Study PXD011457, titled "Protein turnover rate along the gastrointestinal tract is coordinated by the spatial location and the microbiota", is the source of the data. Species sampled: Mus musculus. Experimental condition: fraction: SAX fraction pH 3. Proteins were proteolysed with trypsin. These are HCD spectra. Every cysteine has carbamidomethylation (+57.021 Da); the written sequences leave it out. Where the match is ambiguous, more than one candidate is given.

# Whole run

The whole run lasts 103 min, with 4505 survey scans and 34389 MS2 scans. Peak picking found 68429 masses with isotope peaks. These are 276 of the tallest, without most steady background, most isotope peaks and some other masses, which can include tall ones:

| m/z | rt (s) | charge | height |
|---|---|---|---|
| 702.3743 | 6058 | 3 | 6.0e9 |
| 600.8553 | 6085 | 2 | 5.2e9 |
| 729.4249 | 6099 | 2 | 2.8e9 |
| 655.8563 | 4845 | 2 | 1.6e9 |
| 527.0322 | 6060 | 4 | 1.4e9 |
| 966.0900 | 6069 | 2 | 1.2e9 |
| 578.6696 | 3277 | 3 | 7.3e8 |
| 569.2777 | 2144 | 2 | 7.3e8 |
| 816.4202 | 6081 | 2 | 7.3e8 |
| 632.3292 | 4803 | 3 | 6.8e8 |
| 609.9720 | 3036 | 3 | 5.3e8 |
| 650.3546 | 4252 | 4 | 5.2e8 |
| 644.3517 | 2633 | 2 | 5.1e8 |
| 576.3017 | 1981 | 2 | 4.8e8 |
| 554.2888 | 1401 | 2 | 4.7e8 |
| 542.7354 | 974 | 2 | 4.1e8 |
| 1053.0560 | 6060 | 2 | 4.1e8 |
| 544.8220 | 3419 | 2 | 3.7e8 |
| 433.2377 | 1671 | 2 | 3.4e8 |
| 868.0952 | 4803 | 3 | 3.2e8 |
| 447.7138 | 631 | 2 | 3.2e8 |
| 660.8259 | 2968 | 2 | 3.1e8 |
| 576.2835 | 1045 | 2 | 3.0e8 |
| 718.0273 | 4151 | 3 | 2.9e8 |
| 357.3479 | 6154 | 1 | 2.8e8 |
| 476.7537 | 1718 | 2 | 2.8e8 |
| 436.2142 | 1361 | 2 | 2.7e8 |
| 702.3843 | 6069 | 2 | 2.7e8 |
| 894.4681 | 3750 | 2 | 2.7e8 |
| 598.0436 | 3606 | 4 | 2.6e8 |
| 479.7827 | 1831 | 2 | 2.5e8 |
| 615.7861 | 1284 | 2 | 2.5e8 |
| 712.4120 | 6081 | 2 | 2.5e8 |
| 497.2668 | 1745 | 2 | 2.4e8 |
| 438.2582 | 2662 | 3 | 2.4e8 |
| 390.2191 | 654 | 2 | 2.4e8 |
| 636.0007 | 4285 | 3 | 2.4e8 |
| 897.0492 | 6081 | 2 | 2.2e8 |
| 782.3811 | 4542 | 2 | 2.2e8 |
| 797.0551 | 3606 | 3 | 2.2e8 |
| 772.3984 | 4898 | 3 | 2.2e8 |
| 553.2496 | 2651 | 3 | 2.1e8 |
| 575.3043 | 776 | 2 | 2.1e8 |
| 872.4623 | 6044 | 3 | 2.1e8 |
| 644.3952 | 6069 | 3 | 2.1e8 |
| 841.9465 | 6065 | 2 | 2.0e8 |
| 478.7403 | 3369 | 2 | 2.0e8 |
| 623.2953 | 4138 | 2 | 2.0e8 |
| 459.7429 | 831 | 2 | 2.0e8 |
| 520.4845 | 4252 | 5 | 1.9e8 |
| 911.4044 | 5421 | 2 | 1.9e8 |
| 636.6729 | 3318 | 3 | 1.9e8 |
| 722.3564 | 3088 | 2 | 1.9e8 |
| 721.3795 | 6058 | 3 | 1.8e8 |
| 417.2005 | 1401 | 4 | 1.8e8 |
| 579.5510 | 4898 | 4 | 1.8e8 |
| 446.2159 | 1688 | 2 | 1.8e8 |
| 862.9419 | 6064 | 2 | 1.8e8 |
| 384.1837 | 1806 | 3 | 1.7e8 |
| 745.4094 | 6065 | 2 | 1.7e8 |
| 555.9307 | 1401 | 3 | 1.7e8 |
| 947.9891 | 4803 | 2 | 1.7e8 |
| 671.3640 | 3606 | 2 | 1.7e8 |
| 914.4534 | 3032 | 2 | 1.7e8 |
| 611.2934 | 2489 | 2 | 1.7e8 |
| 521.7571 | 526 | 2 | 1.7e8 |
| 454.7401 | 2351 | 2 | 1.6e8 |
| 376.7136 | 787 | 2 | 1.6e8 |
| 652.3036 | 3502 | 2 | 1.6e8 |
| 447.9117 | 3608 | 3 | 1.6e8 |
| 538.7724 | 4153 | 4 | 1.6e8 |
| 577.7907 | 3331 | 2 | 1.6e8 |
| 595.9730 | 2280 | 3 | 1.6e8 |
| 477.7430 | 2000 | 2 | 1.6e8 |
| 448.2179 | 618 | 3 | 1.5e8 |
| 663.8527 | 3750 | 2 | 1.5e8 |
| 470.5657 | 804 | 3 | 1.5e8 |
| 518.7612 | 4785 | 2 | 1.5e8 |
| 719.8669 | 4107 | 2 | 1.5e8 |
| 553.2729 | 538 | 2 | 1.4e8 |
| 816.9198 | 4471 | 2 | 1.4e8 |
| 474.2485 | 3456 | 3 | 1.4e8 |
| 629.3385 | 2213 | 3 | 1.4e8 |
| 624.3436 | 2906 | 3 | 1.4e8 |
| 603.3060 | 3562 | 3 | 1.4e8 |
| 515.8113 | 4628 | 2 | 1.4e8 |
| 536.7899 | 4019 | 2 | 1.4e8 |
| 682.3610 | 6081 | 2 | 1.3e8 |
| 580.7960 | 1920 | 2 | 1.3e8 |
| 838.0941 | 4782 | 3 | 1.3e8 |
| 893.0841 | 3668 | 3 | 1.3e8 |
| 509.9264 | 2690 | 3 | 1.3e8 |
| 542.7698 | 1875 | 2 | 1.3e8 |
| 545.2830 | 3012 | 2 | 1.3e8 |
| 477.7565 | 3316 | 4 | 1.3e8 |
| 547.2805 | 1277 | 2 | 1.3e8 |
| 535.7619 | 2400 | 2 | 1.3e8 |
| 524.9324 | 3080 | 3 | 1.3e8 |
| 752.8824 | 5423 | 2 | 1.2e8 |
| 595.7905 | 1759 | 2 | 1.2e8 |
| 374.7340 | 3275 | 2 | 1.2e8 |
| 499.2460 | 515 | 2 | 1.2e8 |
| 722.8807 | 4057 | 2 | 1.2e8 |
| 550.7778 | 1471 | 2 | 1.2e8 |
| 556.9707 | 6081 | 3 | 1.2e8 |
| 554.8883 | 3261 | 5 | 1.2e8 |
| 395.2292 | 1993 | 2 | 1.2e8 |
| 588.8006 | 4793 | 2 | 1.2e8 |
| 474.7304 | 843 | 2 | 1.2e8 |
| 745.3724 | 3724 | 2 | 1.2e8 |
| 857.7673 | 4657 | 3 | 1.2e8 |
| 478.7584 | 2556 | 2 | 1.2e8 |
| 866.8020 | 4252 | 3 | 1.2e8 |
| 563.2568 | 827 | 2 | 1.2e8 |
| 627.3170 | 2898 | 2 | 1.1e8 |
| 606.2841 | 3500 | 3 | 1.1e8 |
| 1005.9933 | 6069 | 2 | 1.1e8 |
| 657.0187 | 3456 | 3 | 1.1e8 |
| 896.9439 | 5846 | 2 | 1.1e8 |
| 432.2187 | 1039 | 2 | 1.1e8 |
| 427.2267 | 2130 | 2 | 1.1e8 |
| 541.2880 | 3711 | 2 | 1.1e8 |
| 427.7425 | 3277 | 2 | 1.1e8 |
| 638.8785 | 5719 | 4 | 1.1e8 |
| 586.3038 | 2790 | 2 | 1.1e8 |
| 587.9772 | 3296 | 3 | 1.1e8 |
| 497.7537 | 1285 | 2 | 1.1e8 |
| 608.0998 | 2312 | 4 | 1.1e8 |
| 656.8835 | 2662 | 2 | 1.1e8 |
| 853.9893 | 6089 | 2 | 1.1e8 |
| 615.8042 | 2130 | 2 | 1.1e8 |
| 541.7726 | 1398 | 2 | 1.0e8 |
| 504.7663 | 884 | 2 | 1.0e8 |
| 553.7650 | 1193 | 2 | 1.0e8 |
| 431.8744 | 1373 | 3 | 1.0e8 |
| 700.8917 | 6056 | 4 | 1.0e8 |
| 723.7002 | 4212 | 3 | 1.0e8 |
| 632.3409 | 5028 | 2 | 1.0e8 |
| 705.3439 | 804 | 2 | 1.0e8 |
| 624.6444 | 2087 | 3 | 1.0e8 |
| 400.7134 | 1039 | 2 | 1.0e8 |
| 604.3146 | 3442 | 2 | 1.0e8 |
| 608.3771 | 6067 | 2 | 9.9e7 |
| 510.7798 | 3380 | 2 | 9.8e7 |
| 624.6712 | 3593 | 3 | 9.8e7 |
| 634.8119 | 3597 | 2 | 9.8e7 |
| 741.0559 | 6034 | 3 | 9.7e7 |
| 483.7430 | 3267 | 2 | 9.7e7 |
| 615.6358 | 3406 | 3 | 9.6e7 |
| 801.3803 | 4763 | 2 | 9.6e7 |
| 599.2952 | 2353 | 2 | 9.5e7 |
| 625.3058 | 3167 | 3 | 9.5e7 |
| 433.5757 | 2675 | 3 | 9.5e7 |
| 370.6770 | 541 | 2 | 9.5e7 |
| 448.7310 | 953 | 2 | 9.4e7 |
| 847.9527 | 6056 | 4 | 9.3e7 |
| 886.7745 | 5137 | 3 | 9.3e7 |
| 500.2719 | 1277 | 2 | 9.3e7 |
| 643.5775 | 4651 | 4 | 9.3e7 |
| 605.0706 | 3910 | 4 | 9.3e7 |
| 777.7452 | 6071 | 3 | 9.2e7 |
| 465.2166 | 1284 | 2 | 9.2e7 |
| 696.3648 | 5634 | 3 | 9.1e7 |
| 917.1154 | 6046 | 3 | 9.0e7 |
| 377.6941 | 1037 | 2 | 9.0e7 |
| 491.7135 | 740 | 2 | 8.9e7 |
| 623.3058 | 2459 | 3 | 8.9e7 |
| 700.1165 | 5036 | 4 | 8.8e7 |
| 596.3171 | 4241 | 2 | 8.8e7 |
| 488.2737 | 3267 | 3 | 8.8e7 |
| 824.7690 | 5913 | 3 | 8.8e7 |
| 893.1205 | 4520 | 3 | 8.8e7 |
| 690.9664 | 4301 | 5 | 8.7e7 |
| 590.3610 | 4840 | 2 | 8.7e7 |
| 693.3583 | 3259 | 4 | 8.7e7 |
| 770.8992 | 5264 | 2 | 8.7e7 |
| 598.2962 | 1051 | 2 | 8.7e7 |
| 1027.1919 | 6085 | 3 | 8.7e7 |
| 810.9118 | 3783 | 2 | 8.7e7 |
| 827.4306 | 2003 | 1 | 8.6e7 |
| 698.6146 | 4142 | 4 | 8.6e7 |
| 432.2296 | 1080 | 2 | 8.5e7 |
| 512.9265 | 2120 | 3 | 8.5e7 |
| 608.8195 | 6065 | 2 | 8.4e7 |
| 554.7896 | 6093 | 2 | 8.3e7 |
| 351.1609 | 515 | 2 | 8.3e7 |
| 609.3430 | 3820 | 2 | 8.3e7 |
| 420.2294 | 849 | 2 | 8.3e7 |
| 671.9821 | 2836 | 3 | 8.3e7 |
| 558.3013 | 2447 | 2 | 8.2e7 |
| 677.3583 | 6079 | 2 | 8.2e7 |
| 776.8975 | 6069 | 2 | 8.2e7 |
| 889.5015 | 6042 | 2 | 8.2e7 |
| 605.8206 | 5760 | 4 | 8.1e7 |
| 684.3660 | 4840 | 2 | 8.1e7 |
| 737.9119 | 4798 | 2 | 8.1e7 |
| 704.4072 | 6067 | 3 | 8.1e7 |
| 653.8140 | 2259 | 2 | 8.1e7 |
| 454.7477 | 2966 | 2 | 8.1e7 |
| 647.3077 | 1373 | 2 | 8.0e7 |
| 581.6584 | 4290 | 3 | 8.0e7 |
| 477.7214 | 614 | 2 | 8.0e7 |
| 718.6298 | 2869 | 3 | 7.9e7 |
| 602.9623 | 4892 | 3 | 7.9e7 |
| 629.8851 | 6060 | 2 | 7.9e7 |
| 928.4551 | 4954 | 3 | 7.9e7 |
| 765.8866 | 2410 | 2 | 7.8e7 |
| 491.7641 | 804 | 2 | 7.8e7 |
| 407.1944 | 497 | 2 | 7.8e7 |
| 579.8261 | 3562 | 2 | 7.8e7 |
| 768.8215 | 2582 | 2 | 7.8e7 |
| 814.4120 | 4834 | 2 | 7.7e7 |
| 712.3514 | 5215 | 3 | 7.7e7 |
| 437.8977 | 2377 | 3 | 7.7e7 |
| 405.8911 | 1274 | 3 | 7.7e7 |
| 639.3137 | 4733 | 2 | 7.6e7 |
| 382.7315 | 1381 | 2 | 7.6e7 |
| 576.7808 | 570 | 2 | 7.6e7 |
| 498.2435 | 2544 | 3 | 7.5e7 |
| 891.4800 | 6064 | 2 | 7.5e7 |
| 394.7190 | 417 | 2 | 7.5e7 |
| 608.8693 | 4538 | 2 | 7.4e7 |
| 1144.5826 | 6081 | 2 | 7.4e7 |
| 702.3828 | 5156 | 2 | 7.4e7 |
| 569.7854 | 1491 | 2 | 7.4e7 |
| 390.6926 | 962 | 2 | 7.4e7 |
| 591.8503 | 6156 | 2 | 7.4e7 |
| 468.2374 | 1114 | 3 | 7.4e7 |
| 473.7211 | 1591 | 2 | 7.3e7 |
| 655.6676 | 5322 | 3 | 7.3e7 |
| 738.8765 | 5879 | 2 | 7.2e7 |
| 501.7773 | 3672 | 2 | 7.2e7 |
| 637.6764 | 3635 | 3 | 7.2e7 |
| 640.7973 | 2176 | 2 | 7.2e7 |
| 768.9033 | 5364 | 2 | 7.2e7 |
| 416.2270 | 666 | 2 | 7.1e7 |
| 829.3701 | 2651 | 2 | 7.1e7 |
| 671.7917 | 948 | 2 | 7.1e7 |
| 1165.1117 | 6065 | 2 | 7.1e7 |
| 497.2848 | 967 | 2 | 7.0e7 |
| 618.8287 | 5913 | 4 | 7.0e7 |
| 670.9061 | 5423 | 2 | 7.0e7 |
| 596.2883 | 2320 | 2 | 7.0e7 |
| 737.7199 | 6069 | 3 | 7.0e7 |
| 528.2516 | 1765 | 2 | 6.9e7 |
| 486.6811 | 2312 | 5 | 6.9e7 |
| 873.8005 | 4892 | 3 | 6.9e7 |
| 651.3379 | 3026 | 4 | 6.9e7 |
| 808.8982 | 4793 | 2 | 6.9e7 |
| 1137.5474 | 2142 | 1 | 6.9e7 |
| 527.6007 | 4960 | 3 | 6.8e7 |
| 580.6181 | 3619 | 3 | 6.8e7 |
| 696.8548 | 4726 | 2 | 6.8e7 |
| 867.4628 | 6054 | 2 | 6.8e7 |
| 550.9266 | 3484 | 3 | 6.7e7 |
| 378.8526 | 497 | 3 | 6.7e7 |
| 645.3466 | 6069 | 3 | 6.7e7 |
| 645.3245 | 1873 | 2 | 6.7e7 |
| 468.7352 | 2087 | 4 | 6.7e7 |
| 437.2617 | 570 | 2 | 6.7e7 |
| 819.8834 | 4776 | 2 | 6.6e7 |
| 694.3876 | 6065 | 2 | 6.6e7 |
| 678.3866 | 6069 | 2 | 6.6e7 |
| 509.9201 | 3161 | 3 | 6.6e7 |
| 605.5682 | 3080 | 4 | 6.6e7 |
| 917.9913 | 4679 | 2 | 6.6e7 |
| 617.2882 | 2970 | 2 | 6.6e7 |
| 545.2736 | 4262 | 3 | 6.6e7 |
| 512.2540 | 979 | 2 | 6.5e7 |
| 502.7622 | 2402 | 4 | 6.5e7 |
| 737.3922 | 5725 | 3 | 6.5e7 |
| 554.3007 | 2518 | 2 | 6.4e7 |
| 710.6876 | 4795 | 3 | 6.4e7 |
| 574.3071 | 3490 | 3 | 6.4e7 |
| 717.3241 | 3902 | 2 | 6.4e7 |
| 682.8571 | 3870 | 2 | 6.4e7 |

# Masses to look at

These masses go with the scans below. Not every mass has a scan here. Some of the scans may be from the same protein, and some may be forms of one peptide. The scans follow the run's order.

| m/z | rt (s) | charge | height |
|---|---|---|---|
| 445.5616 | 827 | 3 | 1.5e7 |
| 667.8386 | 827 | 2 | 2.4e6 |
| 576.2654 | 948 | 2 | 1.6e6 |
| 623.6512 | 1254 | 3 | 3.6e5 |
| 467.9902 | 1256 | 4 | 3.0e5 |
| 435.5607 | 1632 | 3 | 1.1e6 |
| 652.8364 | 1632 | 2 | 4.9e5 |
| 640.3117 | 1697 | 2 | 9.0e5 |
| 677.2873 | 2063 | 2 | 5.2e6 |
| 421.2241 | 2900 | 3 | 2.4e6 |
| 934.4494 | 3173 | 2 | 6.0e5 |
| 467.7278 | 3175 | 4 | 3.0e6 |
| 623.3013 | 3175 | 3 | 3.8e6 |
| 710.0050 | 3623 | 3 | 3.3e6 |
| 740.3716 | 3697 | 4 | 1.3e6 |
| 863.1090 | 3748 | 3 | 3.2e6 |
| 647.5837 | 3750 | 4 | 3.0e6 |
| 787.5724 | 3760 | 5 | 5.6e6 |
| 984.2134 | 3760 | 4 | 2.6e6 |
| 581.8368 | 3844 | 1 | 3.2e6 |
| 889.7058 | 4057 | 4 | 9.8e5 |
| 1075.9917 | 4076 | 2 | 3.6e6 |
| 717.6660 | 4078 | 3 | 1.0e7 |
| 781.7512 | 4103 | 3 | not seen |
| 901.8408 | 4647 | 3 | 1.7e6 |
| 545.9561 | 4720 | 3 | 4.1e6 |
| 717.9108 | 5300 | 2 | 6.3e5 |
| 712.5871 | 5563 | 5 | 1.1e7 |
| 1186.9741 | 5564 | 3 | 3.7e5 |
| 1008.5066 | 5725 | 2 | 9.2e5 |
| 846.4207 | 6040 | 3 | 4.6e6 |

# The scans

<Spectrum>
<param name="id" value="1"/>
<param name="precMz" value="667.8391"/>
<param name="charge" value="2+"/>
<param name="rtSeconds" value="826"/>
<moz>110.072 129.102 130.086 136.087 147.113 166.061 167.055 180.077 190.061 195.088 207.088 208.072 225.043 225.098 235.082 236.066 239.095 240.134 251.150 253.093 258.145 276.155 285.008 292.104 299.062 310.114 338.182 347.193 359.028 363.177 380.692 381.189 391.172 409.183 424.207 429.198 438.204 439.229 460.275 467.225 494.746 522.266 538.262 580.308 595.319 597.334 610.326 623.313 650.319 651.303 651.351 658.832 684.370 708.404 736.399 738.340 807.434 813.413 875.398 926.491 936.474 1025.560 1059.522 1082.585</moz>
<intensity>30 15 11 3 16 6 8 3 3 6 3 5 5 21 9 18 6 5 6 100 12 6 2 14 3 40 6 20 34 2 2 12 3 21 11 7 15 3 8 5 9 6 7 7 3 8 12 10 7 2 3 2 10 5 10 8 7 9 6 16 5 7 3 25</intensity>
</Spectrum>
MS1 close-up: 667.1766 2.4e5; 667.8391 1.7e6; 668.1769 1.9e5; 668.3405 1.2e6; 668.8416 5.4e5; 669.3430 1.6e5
Assigned peaks: 110.07 imm. H, 129.10 y1-H2O+, 130.09 y1-NH3+, 147.11 y1+, 195.09 int(HG), 225.10 a2+, 235.08 b2-H2O+, 251.15 int(HL), 253.09 b2+, 258.15 y2-H2O+, 276.16 y2+, 292.10 b3-H2O+, 310.11 b3+, 338.18 int(SHL), 347.19 y3+, 381.19 a4+, 391.17 b4-H2O+, 409.18 b4+, 429.20 b8-H2O++, 438.20 b8++, 460.28 y4+, 467.23 int(LESH), 494.75 b9++, 522.27 b5+, 580.31 y5-NH3+, 597.33 y5+, 610.33 y11++, 623.31 a6+, 651.30 b6+, 658.83 parent-H2O++, 684.37 y6+, 738.34 b7+, 813.41 y7+, 875.40 b8+, 926.49 y8+, 1025.56 y9+, 1059.52 b10+, 1082.59 y10+
Matches:
- DHGVLESHLAEK | 99%

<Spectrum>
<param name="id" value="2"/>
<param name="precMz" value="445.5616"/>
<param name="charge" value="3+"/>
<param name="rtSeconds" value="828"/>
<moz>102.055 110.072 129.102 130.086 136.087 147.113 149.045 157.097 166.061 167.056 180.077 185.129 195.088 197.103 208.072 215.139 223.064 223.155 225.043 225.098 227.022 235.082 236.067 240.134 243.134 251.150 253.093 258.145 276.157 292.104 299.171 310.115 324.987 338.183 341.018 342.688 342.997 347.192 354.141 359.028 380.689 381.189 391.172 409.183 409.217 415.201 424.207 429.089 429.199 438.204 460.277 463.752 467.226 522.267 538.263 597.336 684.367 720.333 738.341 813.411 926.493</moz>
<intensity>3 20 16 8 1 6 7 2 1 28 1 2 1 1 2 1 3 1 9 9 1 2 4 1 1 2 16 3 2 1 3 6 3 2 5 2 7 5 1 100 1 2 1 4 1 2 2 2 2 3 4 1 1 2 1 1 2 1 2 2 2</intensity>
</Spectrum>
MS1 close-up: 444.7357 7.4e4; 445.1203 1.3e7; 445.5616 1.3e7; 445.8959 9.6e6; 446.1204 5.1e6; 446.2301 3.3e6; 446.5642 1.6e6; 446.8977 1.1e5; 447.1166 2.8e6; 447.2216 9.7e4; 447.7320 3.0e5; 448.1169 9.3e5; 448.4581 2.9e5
The same neutral mass as scan 1, in a different charge state and at about the same time. Shared peaks include that scan's y1+, y2+, y3+, y4+, y5+, y6+, y7+ and y8+.
Assigned peaks: 102.06 imm. E, 110.07 imm. H, 129.10 y1-H2O+, 130.09 y1-NH3+, 147.11 y1+, 225.10 a2+, 235.08 b2-H2O+, 253.09 b2+, 258.15 y2-H2O+, 276.16 y2+, 292.10 b3-H2O+, 299.17 y5++, 310.12 b3+, 338.18 int(SHL), 342.69 y6++, 347.19 y3+, 354.14 int(ESH), 381.19 a4+, 391.17 b4-H2O+, 409.18 b4+, 409.22 int(SHLA), 429.20 b8-H2O++, 438.20 b8++, 460.28 y4+, 463.75 y8++, 467.23 int(LESH), 522.27 b5+, 597.34 y5+, 684.37 y6+, 720.33 b7-H2O+, 738.34 b7+, 813.41 y7+, 926.49 y8+
Matches:
- DHGVLESHLAEK | 99%

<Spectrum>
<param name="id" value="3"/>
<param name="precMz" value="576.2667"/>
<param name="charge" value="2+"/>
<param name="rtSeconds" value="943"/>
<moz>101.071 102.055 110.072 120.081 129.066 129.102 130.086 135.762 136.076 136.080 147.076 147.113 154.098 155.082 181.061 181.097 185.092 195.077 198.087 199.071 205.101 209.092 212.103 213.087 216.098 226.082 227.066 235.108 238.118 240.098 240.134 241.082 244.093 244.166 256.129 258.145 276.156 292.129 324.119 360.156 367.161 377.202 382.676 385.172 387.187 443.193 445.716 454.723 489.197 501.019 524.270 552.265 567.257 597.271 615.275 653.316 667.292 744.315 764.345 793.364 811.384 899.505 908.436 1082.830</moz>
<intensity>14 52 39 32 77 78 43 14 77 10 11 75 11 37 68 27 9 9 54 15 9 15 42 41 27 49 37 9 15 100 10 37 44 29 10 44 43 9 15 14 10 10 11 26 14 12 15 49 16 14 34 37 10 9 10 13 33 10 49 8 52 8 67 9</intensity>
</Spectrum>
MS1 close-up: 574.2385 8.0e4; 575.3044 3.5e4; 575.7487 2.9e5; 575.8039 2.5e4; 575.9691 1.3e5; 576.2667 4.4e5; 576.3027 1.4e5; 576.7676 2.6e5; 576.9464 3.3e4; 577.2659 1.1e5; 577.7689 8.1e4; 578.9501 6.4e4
Assigned peaks: 101.07 a1+, 102.06 imm. E, 120.08 imm. F, 129.10 y1-H2O+, 130.09 y1-NH3+, 147.11 y1+, 216.10 a2+, 226.08 b2-H2O+, 227.07 b2-NH3+, 238.12 int(PGT-H2O), 244.09 b2+, 256.13 int(PGT), 258.15 y2-H2O+, 276.16 y2+, 324.12 b3-NH3+, 377.20 y3+, 385.17 int(PGTE), 445.72 y8-H2O++, 454.72 y8++, 524.27 y4+, 567.26 parent-H2O++, 653.32 y5+, 811.38 y7+, 908.44 y8+
Matches:
- QDPGTEFTEK | 99%

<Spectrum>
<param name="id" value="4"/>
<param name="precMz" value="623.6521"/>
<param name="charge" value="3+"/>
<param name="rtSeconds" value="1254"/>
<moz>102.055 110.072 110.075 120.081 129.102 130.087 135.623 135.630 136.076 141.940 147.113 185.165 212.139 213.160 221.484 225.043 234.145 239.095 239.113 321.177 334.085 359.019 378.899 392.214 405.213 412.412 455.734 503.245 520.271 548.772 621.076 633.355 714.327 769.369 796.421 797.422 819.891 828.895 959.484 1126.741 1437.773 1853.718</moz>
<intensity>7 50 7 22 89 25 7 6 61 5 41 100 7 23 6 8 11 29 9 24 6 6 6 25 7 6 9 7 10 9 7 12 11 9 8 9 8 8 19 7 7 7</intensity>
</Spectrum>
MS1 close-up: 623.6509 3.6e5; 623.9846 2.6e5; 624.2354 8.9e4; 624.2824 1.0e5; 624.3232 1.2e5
Assigned peaks: 110.07 imm. H, 129.10 y1-H2O+, 130.09 y1-NH3+, 136.08 imm. Y, 147.11 y1+, 185.17 a2+, 213.16 b2+, 234.15 y2+, 239.11 int(TH), 321.18 y3+, 392.21 y4+, 405.21 int(YIQ), 455.73 b8++, 503.25 y5-NH3+, 520.27 y5+, 548.77 y9++, 633.36 y6+, 714.33 y12++, 769.37 y13-H2O++, 796.42 y7+, 819.89 y14-H2O++, 828.90 y14++, 959.48 y8+
Matches:
- VITKDDTHYYIQASSK | 99%

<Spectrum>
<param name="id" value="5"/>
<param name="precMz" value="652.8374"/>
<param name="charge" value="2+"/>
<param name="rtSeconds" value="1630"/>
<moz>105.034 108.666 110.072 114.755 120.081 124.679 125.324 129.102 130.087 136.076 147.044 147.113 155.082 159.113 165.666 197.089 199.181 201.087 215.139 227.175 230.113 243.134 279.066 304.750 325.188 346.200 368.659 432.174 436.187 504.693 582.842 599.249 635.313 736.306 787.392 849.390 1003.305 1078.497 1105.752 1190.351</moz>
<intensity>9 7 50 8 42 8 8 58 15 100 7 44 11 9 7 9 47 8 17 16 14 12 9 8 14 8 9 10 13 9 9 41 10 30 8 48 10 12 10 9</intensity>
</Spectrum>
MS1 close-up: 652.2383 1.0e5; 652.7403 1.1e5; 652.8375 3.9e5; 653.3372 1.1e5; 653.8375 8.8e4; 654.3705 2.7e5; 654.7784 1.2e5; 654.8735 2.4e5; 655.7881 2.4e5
Assigned peaks: 110.07 imm. H, 129.10 y1-H2O+, 130.09 y1-NH3+, 136.08 imm. Y, 147.11 y1+, 199.18 a2+, 215.14 int(LT), 227.18 b2+, 230.11 int(TQ), 368.66 y5++, 436.19 y3+, 599.25 y4+, 736.31 y5+, 849.39 y6+, 1078.50 y8+
Matches:
- LLTQLHYCEK | 99%

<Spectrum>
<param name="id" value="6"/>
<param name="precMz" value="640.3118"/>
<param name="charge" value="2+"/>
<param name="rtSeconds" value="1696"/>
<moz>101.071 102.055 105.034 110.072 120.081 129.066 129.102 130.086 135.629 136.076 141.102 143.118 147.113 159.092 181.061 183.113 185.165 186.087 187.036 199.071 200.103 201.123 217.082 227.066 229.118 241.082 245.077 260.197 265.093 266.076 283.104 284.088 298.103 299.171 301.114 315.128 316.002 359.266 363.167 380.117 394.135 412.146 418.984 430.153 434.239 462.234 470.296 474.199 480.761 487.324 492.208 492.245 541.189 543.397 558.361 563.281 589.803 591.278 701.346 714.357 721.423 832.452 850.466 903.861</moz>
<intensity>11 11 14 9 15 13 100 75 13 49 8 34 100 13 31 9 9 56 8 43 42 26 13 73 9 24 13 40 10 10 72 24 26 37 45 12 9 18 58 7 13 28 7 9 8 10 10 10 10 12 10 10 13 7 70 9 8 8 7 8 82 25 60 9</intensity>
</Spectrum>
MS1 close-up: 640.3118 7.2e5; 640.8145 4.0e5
Assigned peaks: 101.07 imm. Q, 102.06 a1+, 129.10 y1-H2O+, 130.09 y1-NH3+, 136.08 imm. Y, 147.11 y1+, 186.09 int(GQ), 200.10 int(AQ), 217.08 a2+, 227.07 b2-H2O+, 245.08 b2+, 260.20 y2+, 284.09 b3-H2O+, 299.17 int(AQV), 301.11 int(DGQ), 315.13 int(GQE), 359.27 y3+, 363.17 int(YAQ), 412.15 b4-H2O+, 430.15 b4+, 462.23 int(YAQV), 470.30 y4-NH3+, 480.76 y8-H2O++, 487.32 y4+, 492.21 int(QEYA), 541.19 b5-H2O+, 558.36 y5+, 721.42 y6+, 832.45 y7-H2O+, 850.47 y7+
Matches:
- EDGQEYAQVIK | 99%

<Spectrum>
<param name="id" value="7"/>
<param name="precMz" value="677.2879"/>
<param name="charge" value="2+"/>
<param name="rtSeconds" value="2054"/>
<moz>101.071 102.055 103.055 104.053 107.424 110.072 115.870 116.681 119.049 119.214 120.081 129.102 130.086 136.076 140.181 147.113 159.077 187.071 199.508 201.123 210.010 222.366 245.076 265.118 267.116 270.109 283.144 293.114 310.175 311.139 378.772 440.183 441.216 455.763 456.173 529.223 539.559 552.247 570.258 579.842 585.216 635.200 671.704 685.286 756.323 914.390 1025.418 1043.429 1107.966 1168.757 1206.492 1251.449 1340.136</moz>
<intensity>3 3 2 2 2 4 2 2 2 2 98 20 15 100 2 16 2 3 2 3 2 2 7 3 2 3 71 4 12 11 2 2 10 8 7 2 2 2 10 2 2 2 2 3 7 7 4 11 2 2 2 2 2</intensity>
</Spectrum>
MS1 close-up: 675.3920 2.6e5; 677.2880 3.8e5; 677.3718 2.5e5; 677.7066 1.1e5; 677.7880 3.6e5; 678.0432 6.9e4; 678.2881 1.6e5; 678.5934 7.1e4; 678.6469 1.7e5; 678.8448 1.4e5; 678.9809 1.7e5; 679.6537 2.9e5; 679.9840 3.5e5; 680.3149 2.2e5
Assigned peaks: 102.06 imm. E, 104.05 imm. M, 120.08 imm. F, 129.10 y1-H2O+, 130.09 y1-NH3+, 136.08 imm. Y, 147.11 y1+, 159.08 int(GT), 187.07 int(EG), 245.08 int(DE), 265.12 int(YE-CO), 283.14 a2+, 293.11 int(YE), 310.18 y2+, 311.14 b2+, 440.18 b3+, 441.22 y3+, 552.25 y4-H2O+, 570.26 y4+, 685.29 y5+, 756.32 y6+, 914.39 y8+, 1025.42 y9-H2O+, 1043.43 y9+, 1206.49 y10+
Matches:
- FYEGTADEMYK | 99%

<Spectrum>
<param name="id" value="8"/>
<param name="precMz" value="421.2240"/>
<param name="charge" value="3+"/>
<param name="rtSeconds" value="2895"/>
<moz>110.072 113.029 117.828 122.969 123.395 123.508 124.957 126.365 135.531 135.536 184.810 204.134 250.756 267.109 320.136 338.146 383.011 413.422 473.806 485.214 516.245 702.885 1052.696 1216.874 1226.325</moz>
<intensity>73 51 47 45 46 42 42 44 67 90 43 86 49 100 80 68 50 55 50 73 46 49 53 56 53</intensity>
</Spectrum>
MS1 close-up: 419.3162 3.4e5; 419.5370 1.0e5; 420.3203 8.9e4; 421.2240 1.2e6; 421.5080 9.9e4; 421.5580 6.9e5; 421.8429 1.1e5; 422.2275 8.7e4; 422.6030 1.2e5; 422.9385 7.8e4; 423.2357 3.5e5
Assigned peaks: 110.07 imm. H, 204.13 y2+, 267.11 b2+, 320.14 b3-H2O+, 338.15 b3+, 485.21 b4+
Matches:
- HEAFLPYSLGK | 90%

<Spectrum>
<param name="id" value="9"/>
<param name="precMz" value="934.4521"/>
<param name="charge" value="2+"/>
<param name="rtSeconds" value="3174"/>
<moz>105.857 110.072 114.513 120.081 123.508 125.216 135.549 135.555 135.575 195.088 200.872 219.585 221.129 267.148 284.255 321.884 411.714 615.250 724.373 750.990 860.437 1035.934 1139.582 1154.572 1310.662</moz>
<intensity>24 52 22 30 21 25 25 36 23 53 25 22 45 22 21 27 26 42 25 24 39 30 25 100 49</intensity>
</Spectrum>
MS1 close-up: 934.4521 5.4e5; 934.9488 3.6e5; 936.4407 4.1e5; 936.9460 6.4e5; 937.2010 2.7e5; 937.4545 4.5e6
Assigned peaks: 110.07 imm. H, 120.08 imm. F, 195.09 int(GH), 221.13 a2+, 615.25 b6+, 860.44 y7+, 1154.57 y9+, 1310.66 y11+
Matches:
- TFDGHGVFFANGERWK | 85%

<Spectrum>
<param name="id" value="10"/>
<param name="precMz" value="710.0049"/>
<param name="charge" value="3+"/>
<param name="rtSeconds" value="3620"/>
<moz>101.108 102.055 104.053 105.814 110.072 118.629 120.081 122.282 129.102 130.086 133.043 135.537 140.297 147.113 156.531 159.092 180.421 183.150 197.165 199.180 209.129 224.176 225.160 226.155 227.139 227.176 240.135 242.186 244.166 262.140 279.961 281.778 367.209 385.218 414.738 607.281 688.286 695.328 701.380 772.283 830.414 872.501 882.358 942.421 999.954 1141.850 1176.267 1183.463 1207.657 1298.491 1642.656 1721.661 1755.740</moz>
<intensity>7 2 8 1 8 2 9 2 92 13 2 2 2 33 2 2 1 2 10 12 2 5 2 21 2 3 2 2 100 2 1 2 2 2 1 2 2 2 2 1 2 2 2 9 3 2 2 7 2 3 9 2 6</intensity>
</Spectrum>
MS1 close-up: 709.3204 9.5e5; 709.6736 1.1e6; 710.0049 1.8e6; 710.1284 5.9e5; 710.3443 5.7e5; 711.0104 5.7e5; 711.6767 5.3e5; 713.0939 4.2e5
Assigned peaks: 101.11 a1+, 104.05 imm. M, 120.08 imm. F, 129.10 y1-H2O+, 130.09 y1-NH3+, 133.04 imm. C(cam), 147.11 y1+, 159.09 imm. W, 224.18 b2-H2O+, 225.16 b2-NH3+, 226.16 y2-H2O+, 227.14 y2-NH3+, 242.19 b2+, 244.17 y2+, 695.33 b12++, 701.38 b7+, 942.42 b16++, 999.95 y17++
Matches:
- KLGSSLDWDRACFTMDPK picked at isotope +1 | 90%

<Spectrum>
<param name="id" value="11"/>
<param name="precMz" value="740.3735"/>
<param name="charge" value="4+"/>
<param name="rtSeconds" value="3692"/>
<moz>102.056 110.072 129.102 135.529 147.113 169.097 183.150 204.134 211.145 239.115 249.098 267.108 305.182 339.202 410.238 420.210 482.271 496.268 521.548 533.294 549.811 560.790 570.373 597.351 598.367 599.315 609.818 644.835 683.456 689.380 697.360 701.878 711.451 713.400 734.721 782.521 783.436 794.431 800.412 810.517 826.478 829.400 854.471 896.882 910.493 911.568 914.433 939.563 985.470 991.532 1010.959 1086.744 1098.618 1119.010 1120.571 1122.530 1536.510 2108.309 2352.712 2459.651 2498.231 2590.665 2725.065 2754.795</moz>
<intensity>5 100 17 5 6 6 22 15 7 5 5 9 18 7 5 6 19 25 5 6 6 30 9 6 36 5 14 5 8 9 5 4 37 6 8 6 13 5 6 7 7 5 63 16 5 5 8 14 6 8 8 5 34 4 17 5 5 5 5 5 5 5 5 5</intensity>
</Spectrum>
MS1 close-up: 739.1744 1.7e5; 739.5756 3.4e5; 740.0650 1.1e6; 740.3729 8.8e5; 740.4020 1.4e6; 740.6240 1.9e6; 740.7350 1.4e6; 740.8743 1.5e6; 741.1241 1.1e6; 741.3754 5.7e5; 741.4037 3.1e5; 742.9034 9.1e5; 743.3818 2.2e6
Assigned peaks: 102.06 imm. E, 110.07 imm. H, 129.10 y1-H2O+, 147.11 y1+, 339.20 int(PIQ), 570.37 a6+, 597.35 y4+, 598.37 b6+, 683.46 a7+, 711.45 b7+, 782.52 a8+, 810.52 b8+, 896.88 y16-NH3++, 911.57 a9+, 914.43 y7+, 939.56 b9+, 985.47 y8+, 1122.53 y9+
Matches:
- RTVAGIIVEPIQSEGGDNHASDDFFRK | 90%
Apparently also in the isolation window: RLEAELAAHEPAIQGVLDTGK (3+, m/z 740.07): 204.13 y2+, 305.18 y3+, 420.21 y4+, 533.29 y5+, 599.32 b5+, 689.38 y7+, 783.44 b7+, 854.47 b8+, 991.53 b9+, 1098.62 y11+, 1120.57 b10+

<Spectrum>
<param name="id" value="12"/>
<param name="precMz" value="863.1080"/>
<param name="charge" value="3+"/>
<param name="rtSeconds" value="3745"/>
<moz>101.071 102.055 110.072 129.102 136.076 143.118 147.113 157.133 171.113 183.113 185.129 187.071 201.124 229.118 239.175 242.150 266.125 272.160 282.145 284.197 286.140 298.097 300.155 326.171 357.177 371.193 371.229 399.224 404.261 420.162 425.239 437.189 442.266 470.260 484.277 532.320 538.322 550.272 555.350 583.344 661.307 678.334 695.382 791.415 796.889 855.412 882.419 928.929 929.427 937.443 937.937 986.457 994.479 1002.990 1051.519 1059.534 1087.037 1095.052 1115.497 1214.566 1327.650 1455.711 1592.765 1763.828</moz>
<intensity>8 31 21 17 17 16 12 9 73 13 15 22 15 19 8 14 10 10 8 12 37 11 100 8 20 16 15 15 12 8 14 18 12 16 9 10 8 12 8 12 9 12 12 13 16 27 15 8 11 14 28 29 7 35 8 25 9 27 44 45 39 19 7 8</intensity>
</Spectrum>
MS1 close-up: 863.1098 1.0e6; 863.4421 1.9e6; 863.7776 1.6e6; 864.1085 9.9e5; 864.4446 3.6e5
Assigned peaks: 101.07 imm. Q, 102.06 imm. E, 110.07 imm. H, 129.10 y1-H2O+, 136.08 imm. Y, 143.12 a2+, 147.11 y1+, 157.13 int(AL-CO), 171.11 b2+, 185.13 int(AL), 187.07 int(GE), 201.12 int(EV-CO), 229.12 int(EV), 242.15 int(LQ), 266.13 int(HQ), 272.16 a3+, 282.15 b3-H2O+, 284.20 int(VAL), 286.14 int(GEV), 300.16 b3+, 357.18 int(GEVA), 371.23 a4+, 399.22 b4+, 404.26 y3+, 437.19 int(QGNH), 442.27 a5+, 470.26 b5+, 532.32 y4+, 555.35 a6+, 583.34 b6+, 695.38 y5+, 796.89 y12++, 855.41 y6+, 882.42 y14++, 937.44 y15-H2O++, 937.94 y15-NH3++, 986.46 y7+, 994.48 y16-NH3++, 1002.99 y16++, 1059.53 y17++, 1095.05 y18++, 1115.50 y8+, 1214.57 y9+, 1327.65 y10+, 1455.71 y11+, 1592.77 y12+, 1763.83 y14+
Matches:
- LGEVALLQGNHQIVEMCYQRTK | 99%

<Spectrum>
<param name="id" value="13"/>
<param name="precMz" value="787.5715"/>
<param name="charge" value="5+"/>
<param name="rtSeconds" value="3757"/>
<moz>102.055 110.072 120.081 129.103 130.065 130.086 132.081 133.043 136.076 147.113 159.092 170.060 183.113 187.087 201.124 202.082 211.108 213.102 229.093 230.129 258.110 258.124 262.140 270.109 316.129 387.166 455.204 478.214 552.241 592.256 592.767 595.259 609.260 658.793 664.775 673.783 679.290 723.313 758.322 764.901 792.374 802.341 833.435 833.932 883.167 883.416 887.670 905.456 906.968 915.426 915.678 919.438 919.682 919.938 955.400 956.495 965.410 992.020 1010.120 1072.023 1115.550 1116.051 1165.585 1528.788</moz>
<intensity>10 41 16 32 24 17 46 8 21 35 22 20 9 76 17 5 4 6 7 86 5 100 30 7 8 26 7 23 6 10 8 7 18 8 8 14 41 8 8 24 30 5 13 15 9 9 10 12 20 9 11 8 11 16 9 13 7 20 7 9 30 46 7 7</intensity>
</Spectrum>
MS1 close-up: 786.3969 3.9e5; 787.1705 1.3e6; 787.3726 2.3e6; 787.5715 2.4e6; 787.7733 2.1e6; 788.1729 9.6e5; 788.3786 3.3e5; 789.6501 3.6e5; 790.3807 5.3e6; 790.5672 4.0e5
Assigned peaks: 102.06 imm. E, 110.07 imm. H, 120.08 imm. F, 129.10 y1-H2O+, 130.09 y1-NH3+, 133.04 imm. C(cam), 136.08 imm. Y, 147.11 y1+, 159.09 imm. W, 183.11 int(LS-H2O), 187.09 y3-H2O++, 201.12 int(LS), 202.08 int(SN), 229.09 int(NN), 230.13 a2+, 258.11 int(QE), 258.12 b2+, 262.14 y2+, 316.13 int(WE), 387.17 b3+, 478.21 y4+, 592.26 y5+, 679.29 y6+, 764.90 y13++, 792.37 y7+, 802.34 b13++, 833.44 y14++, 833.93 y14++ 13C, 905.46 y8+, 906.97 y15++, 956.50 y16++, 992.02 y17++, 1072.02 y18++, 1115.55 y19++, 1116.05 y19++ 13C, 1528.79 y13+
Matches:
- AWEVDTCRGHYNNVSCAVFHPRQELILSNSEDK picked at isotope +2 | 98%

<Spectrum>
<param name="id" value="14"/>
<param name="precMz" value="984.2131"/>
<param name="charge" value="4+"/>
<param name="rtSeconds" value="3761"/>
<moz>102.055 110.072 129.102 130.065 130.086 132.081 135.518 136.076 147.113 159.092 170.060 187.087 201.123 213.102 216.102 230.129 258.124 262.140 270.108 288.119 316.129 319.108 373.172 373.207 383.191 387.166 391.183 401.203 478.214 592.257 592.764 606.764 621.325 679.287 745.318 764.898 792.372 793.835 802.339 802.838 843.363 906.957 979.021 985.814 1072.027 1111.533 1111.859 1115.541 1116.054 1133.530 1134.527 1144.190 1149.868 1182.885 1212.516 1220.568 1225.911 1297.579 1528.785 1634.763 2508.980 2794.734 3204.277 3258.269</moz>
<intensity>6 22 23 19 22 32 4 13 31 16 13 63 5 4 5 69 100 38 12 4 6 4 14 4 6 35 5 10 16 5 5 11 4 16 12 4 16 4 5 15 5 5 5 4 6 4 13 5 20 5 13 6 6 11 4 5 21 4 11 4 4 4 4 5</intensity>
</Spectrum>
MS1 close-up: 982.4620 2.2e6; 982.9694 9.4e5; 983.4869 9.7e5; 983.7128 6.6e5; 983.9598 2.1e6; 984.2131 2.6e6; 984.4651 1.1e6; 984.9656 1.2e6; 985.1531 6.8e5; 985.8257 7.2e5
Assigned peaks: 102.06 imm. E, 110.07 imm. H, 129.10 y1-H2O+, 130.09 y1-NH3+, 136.08 imm. Y, 147.11 y1+, 159.09 imm. W, 187.09 y3-H2O++, 201.12 int(LS), 230.13 a2+, 258.12 b2+, 262.14 y2+, 288.12 y5-NH3++, 316.13 int(WE), 319.11 int(SCA), 373.17 y3-H2O+, 387.17 b3+, 391.18 y3+, 478.21 y4+, 592.26 y5+, 606.76 b10++, 679.29 y6+, 745.32 b12++, 764.90 y13++, 792.37 y7+, 802.34 b13++, 802.84 b13++ 13C, 843.36 b14-NH3++, 906.96 y15++, 1072.03 y18++, 1115.54 y19++, 1212.52 b10+, 1528.79 y13+
Matches:
- AWEVDTCRGHYNNVSCAVFHPRQELILSNSEDK picked at isotope +2 | 98%

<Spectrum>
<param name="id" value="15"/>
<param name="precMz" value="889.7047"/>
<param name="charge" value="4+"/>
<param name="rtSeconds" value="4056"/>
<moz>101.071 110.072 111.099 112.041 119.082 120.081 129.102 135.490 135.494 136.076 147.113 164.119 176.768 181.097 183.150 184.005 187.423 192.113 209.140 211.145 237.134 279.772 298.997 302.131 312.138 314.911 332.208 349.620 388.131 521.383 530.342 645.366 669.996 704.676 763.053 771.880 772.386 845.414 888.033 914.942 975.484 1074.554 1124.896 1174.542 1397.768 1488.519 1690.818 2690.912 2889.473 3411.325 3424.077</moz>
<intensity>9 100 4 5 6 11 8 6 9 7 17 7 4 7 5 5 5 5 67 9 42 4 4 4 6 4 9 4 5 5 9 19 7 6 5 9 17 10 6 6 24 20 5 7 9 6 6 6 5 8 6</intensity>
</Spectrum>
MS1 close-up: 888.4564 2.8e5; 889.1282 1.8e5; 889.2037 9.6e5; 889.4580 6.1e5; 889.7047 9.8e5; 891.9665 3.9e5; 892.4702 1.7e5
Assigned peaks: 101.07 imm. Q, 110.07 imm. H, 120.08 imm. F, 129.10 y1-H2O+, 147.11 y1+, 183.15 int(PL-CO), 209.14 a2+, 211.15 int(PL), 237.13 b2+, 332.21 b3-H2O+, 530.34 y4+, 645.37 y5+, 771.88 b14++, 772.39 b14++ 13C, 845.41 b15++, 975.48 y9+, 1074.55 y10+, 1397.77 y13+
Matches:
- HVLEGHDRGVNWAAFHPTMPLIVSGADDRQVK picked at isotope +3 | 90%

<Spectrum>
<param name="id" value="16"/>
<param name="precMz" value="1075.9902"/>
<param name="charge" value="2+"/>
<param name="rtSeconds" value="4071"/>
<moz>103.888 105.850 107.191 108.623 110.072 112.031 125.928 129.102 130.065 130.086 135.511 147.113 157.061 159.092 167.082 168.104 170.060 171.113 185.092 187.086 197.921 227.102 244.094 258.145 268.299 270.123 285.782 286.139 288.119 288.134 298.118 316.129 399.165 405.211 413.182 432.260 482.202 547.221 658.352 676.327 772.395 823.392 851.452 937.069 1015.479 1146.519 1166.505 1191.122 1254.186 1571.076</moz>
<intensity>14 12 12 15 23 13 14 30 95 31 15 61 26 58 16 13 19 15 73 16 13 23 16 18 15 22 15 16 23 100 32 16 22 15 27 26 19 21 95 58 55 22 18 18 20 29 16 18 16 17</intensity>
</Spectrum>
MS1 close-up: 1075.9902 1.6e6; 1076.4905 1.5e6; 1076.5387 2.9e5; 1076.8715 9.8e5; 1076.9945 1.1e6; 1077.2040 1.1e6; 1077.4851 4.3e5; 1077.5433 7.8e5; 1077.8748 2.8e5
Assigned peaks: 129.10 y1-H2O+, 130.09 y1-NH3+, 147.11 y1+, 159.09 imm. W, 286.14 int(GEV), 288.12 int(TGE), 288.13 a2+, 298.12 b2-H2O+, 316.13 b2+, 399.17 b3-H2O+, 413.18 int(PEW), 432.26 y3+, 658.35 y5+, 772.40 y6+, 1015.48 y8+, 1146.52 y9+
Matches:
- EWTTTTGEVMNENPEWVK | 90%

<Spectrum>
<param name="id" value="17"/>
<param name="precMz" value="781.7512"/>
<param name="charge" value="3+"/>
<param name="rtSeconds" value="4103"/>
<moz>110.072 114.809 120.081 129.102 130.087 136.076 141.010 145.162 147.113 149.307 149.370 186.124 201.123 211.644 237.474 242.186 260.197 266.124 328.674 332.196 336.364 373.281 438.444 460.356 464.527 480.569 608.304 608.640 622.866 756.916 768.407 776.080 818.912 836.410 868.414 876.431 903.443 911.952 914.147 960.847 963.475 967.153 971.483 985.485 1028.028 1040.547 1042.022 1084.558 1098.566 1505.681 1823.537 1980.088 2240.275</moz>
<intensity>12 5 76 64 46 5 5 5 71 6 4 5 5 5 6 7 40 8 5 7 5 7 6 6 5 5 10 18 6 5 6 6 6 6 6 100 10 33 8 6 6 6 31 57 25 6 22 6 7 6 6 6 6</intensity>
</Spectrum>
Assigned peaks: 110.07 imm. H, 120.08 imm. F, 129.10 y1-H2O+, 130.09 y1-NH3+, 147.11 y1+, 242.19 y2-H2O+, 260.20 y2+, 266.12 b2+, 332.20 int(AFL), 373.28 y3+, 608.30 b5-H2O+, 818.91 b15++, 876.43 b16++, 903.44 b17-NH3++, 911.95 b17++, 985.49 b18++, 1042.02 b19++, 1098.57 b20++
Matches:
- HQGRFQTSGPARDVVDAFLLK picked at isotope +1 | 90%

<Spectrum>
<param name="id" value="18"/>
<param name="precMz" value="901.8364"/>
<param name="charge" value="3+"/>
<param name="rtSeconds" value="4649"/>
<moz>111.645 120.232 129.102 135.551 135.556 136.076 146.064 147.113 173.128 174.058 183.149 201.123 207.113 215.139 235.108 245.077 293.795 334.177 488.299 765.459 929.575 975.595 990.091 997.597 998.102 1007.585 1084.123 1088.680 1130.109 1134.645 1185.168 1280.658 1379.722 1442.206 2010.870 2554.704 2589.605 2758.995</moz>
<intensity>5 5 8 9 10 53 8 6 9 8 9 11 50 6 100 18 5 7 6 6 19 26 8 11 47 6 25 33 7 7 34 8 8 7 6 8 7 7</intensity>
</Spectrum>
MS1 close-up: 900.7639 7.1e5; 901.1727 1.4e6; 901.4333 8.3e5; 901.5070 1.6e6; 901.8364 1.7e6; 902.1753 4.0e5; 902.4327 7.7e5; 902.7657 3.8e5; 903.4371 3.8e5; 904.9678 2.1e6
Assigned peaks: 129.10 y1-H2O+, 136.08 imm. Y, 147.11 y1+, 173.13 int(VT-CO), 201.12 int(VT), 207.11 a2+, 215.14 int(TL), 235.11 b2+, 334.18 b3+, 488.30 y8++, 765.46 y6+, 975.60 y8+, 997.60 y17++, 998.10 y17++ 13C, 1088.68 y9+
Matches:
- YAVTTGDHGIIRTLDLPIYVTRVK picked at isotope +2 | 90%

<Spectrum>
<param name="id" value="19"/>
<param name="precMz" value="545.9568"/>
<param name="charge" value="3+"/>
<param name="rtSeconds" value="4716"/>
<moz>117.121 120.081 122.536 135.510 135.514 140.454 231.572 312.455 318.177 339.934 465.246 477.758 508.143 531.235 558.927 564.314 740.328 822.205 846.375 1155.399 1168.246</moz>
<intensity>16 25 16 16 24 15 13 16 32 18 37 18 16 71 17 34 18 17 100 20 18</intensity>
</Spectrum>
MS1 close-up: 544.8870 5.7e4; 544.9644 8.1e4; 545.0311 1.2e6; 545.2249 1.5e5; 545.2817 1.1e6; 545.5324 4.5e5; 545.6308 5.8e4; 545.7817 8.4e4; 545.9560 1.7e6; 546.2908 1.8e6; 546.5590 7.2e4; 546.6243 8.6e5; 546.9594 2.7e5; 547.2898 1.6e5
Assigned peaks: 120.08 imm. F, 318.18 y3+, 465.25 y4+, 531.24 b5+, 564.31 y5+, 846.38 b8+
Matches:
- GRGMELSDLIVFNGK | 90%

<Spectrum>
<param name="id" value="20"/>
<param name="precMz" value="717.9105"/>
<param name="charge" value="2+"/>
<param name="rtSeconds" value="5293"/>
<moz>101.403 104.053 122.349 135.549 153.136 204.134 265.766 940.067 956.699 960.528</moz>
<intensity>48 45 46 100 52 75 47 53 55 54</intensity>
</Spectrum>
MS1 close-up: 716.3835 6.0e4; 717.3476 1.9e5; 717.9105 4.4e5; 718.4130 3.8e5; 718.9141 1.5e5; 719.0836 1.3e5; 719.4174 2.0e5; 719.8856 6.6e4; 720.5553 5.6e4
Assigned peaks: 104.05 imm. M, 204.13 y2+, 960.53 y9+
Matches:
- FTLLALRDLGMGK | 60%

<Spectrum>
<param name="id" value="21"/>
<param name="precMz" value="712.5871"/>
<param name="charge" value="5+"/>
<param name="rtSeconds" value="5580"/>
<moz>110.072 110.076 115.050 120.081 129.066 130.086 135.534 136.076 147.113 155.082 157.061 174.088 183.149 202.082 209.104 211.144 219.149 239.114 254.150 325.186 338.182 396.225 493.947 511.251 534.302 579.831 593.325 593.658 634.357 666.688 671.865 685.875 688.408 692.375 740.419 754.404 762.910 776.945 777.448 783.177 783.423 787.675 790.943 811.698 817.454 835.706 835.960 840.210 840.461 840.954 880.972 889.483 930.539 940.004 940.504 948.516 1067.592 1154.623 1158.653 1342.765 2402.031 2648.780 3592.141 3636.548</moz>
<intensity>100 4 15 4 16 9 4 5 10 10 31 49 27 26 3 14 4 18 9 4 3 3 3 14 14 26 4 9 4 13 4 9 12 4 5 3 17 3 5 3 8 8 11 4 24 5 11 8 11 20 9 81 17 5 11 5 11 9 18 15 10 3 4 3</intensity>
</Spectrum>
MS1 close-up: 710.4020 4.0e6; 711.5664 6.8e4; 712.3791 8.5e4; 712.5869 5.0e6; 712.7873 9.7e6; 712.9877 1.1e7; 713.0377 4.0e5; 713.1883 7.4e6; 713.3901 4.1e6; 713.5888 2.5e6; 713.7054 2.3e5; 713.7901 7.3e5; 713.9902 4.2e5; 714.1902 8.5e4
Assigned peaks: 110.07 imm. H, 130.09 y1-NH3+, 136.08 imm. Y, 147.11 y1+, 155.08 int(PG), 174.09 a2+, 183.15 int(PL-CO), 202.08 b2+, 209.10 int(AH), 211.14 int(PL), 239.11 int(HT), 254.15 int(PGV), 325.19 int(PGVA), 338.18 int(LSH), 396.23 int(PGVAA), 511.25 int(PGVAAD), 534.30 y9++, 593.33 y17+++, 593.66 y17+++ 13C, 634.36 y11++, 688.41 y6+, 754.40 y14-NH3++, 762.91 y14++, 817.45 y7+, 840.95 b15++, 880.97 y17-NH3++, 889.48 y17++, 930.54 y8+, 940.00 b17++, 940.50 b17++ 13C, 1067.59 y9+, 1154.62 y10+
Matches:
- NSPLVSRLTLYDIAHTPGVAADLSHIETRANVK | 90%

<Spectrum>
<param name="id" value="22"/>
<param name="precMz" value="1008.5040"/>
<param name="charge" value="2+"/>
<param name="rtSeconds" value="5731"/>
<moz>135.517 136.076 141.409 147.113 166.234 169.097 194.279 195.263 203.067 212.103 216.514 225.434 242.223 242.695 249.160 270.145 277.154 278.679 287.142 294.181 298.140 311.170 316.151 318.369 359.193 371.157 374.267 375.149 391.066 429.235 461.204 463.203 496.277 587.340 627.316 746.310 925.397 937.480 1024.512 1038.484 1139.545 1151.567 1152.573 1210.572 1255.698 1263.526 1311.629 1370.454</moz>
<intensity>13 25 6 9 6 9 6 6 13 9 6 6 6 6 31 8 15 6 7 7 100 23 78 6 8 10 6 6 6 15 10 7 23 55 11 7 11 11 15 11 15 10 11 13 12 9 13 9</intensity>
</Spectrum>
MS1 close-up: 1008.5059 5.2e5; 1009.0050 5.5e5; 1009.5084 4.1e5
Assigned peaks: 136.08 imm. Y, 147.11 y1+, 203.07 b2+, 212.10 int(PN), 277.15 y2-NH3+, 294.18 y2+, 298.14 b3-H2O+, 311.17 int(PNV), 316.15 b3+, 371.16 int(ADSP), 375.15 int(TADS), 429.24 b4+, 496.28 y4+, 627.32 y5+, 937.48 y8+, 1024.51 y9+, 1139.55 y10+, 1210.57 y11+, 1311.63 y12+
Matches:
- DSIIYLTADSPNVMTTFK | 99%

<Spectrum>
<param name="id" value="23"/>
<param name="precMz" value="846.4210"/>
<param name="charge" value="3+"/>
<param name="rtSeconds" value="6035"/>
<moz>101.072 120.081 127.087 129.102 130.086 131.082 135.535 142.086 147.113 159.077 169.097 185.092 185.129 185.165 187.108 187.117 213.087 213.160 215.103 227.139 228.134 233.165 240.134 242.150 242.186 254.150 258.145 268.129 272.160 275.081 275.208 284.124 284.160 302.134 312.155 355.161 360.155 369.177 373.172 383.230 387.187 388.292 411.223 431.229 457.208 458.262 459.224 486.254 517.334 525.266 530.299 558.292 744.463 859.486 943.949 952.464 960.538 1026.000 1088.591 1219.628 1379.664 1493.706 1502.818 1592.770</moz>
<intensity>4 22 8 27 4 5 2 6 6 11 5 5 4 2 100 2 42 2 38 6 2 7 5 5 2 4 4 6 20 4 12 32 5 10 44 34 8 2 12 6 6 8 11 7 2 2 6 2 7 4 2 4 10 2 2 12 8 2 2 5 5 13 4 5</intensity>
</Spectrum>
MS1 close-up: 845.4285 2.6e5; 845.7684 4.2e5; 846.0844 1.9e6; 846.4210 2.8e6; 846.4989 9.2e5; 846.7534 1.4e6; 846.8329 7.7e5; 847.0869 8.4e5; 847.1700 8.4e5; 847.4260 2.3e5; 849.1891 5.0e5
Assigned peaks: none made
Matches: not identified

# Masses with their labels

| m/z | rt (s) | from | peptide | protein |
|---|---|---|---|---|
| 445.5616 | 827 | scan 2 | DHGVLESHLAEK | Cant1 |
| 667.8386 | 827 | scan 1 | DHGVLESHLAEK | Cant1 |
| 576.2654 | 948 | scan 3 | QDPGTEFTEK | Cyp2s1 |
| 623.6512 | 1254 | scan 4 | VITKDDTHYYIQASSK | Plek2 |
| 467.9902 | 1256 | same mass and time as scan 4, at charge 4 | VITKDDTHYYIQASSK | Plek2 |
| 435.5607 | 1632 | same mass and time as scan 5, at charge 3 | LLTQLHYCEK | Hars2 |
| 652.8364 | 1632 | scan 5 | LLTQLHYCEK | Hars2 |
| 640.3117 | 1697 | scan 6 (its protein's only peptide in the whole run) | EDGQEYAQVIK | Eif1ax (or a close relative) (rests on one peptide) |
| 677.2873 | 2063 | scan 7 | FYEGTADEMYK | Hagh |
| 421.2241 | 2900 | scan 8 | HEAFLPYSLGK | Cyp2s1 |
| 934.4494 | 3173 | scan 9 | TFDGHGVFFANGERWK | Cyp2s1 |
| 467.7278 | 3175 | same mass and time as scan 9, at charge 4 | TFDGHGVFFANGERWK | Cyp2s1 |
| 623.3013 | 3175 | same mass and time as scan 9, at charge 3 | TFDGHGVFFANGERWK | Cyp2s1 |
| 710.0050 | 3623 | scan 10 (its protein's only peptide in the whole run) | KLGSSLDWDRACFTMDPK picked at isotope +1 | Vars1 (rests on one peptide) |
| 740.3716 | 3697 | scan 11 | RTVAGIIVEPIQSEGGDNHASDDFFRK | Abat |
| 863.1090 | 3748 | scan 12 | LGEVALLQGNHQIVEMCYQRTK | Copa |
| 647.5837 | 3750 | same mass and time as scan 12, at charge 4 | LGEVALLQGNHQIVEMCYQRTK | Copa |
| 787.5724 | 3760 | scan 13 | AWEVDTCRGHYNNVSCAVFHPRQELILSNSEDK picked at isotope +2 | Copa |
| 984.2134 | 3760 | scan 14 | AWEVDTCRGHYNNVSCAVFHPRQELILSNSEDK picked at isotope +2 | Copa |
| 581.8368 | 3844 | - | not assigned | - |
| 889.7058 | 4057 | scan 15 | HVLEGHDRGVNWAAFHPTMPLIVSGADDRQVK picked at isotope +3 | Copa |
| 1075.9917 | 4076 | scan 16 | EWTTTTGEVMNENPEWVK | Cant1 |
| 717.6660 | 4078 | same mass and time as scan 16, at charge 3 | EWTTTTGEVMNENPEWVK | Cant1 |
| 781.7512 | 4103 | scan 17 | HQGRFQTSGPARDVVDAFLLK picked at isotope +1 | Cyp2s1 |
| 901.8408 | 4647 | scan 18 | YAVTTGDHGIIRTLDLPIYVTRVK picked at isotope +2 | Copa |
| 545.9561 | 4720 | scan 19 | GRGMELSDLIVFNGK | Cant1 |
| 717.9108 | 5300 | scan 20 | FTLLALRDLGMGK (uncertain) | Cyp2s1, if the peptide is right |
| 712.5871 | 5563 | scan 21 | NSPLVSRLTLYDIAHTPGVAADLSHIETRANVK | Mdh2 |
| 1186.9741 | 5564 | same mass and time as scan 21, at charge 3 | NSPLVSRLTLYDIAHTPGVAADLSHIETRANVK | Mdh2 |
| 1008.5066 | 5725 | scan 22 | DSIIYLTADSPNVMTTFK | Trmt10c |
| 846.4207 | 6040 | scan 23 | not assigned | - |

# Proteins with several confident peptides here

- Scans 1, 2, 16 and 19: 3 peptides of Soluble calcium-activated nucleotidase 1 (Cant1, Q8VCF1). These scans cover residues 152-178 and 234-251 of its 403 residues.
- Scans 3, 8, 9 and 17: 4 peptides of Cytochrome P450 2S1 (Cyp2s1, Q9DBX6). These scans cover residues 111-126, 256-276, 282-291 and 428-438 of its 501 residues. Scan 20 may belong here too.
- Scans 12, 13, 14, 15 and 18: 4 peptides of Coatomer subunit alpha (Copa, Q8CIE6). These scans cover residues 199-230, 239-271, 551-574 and 677-698 of its 1224 residues.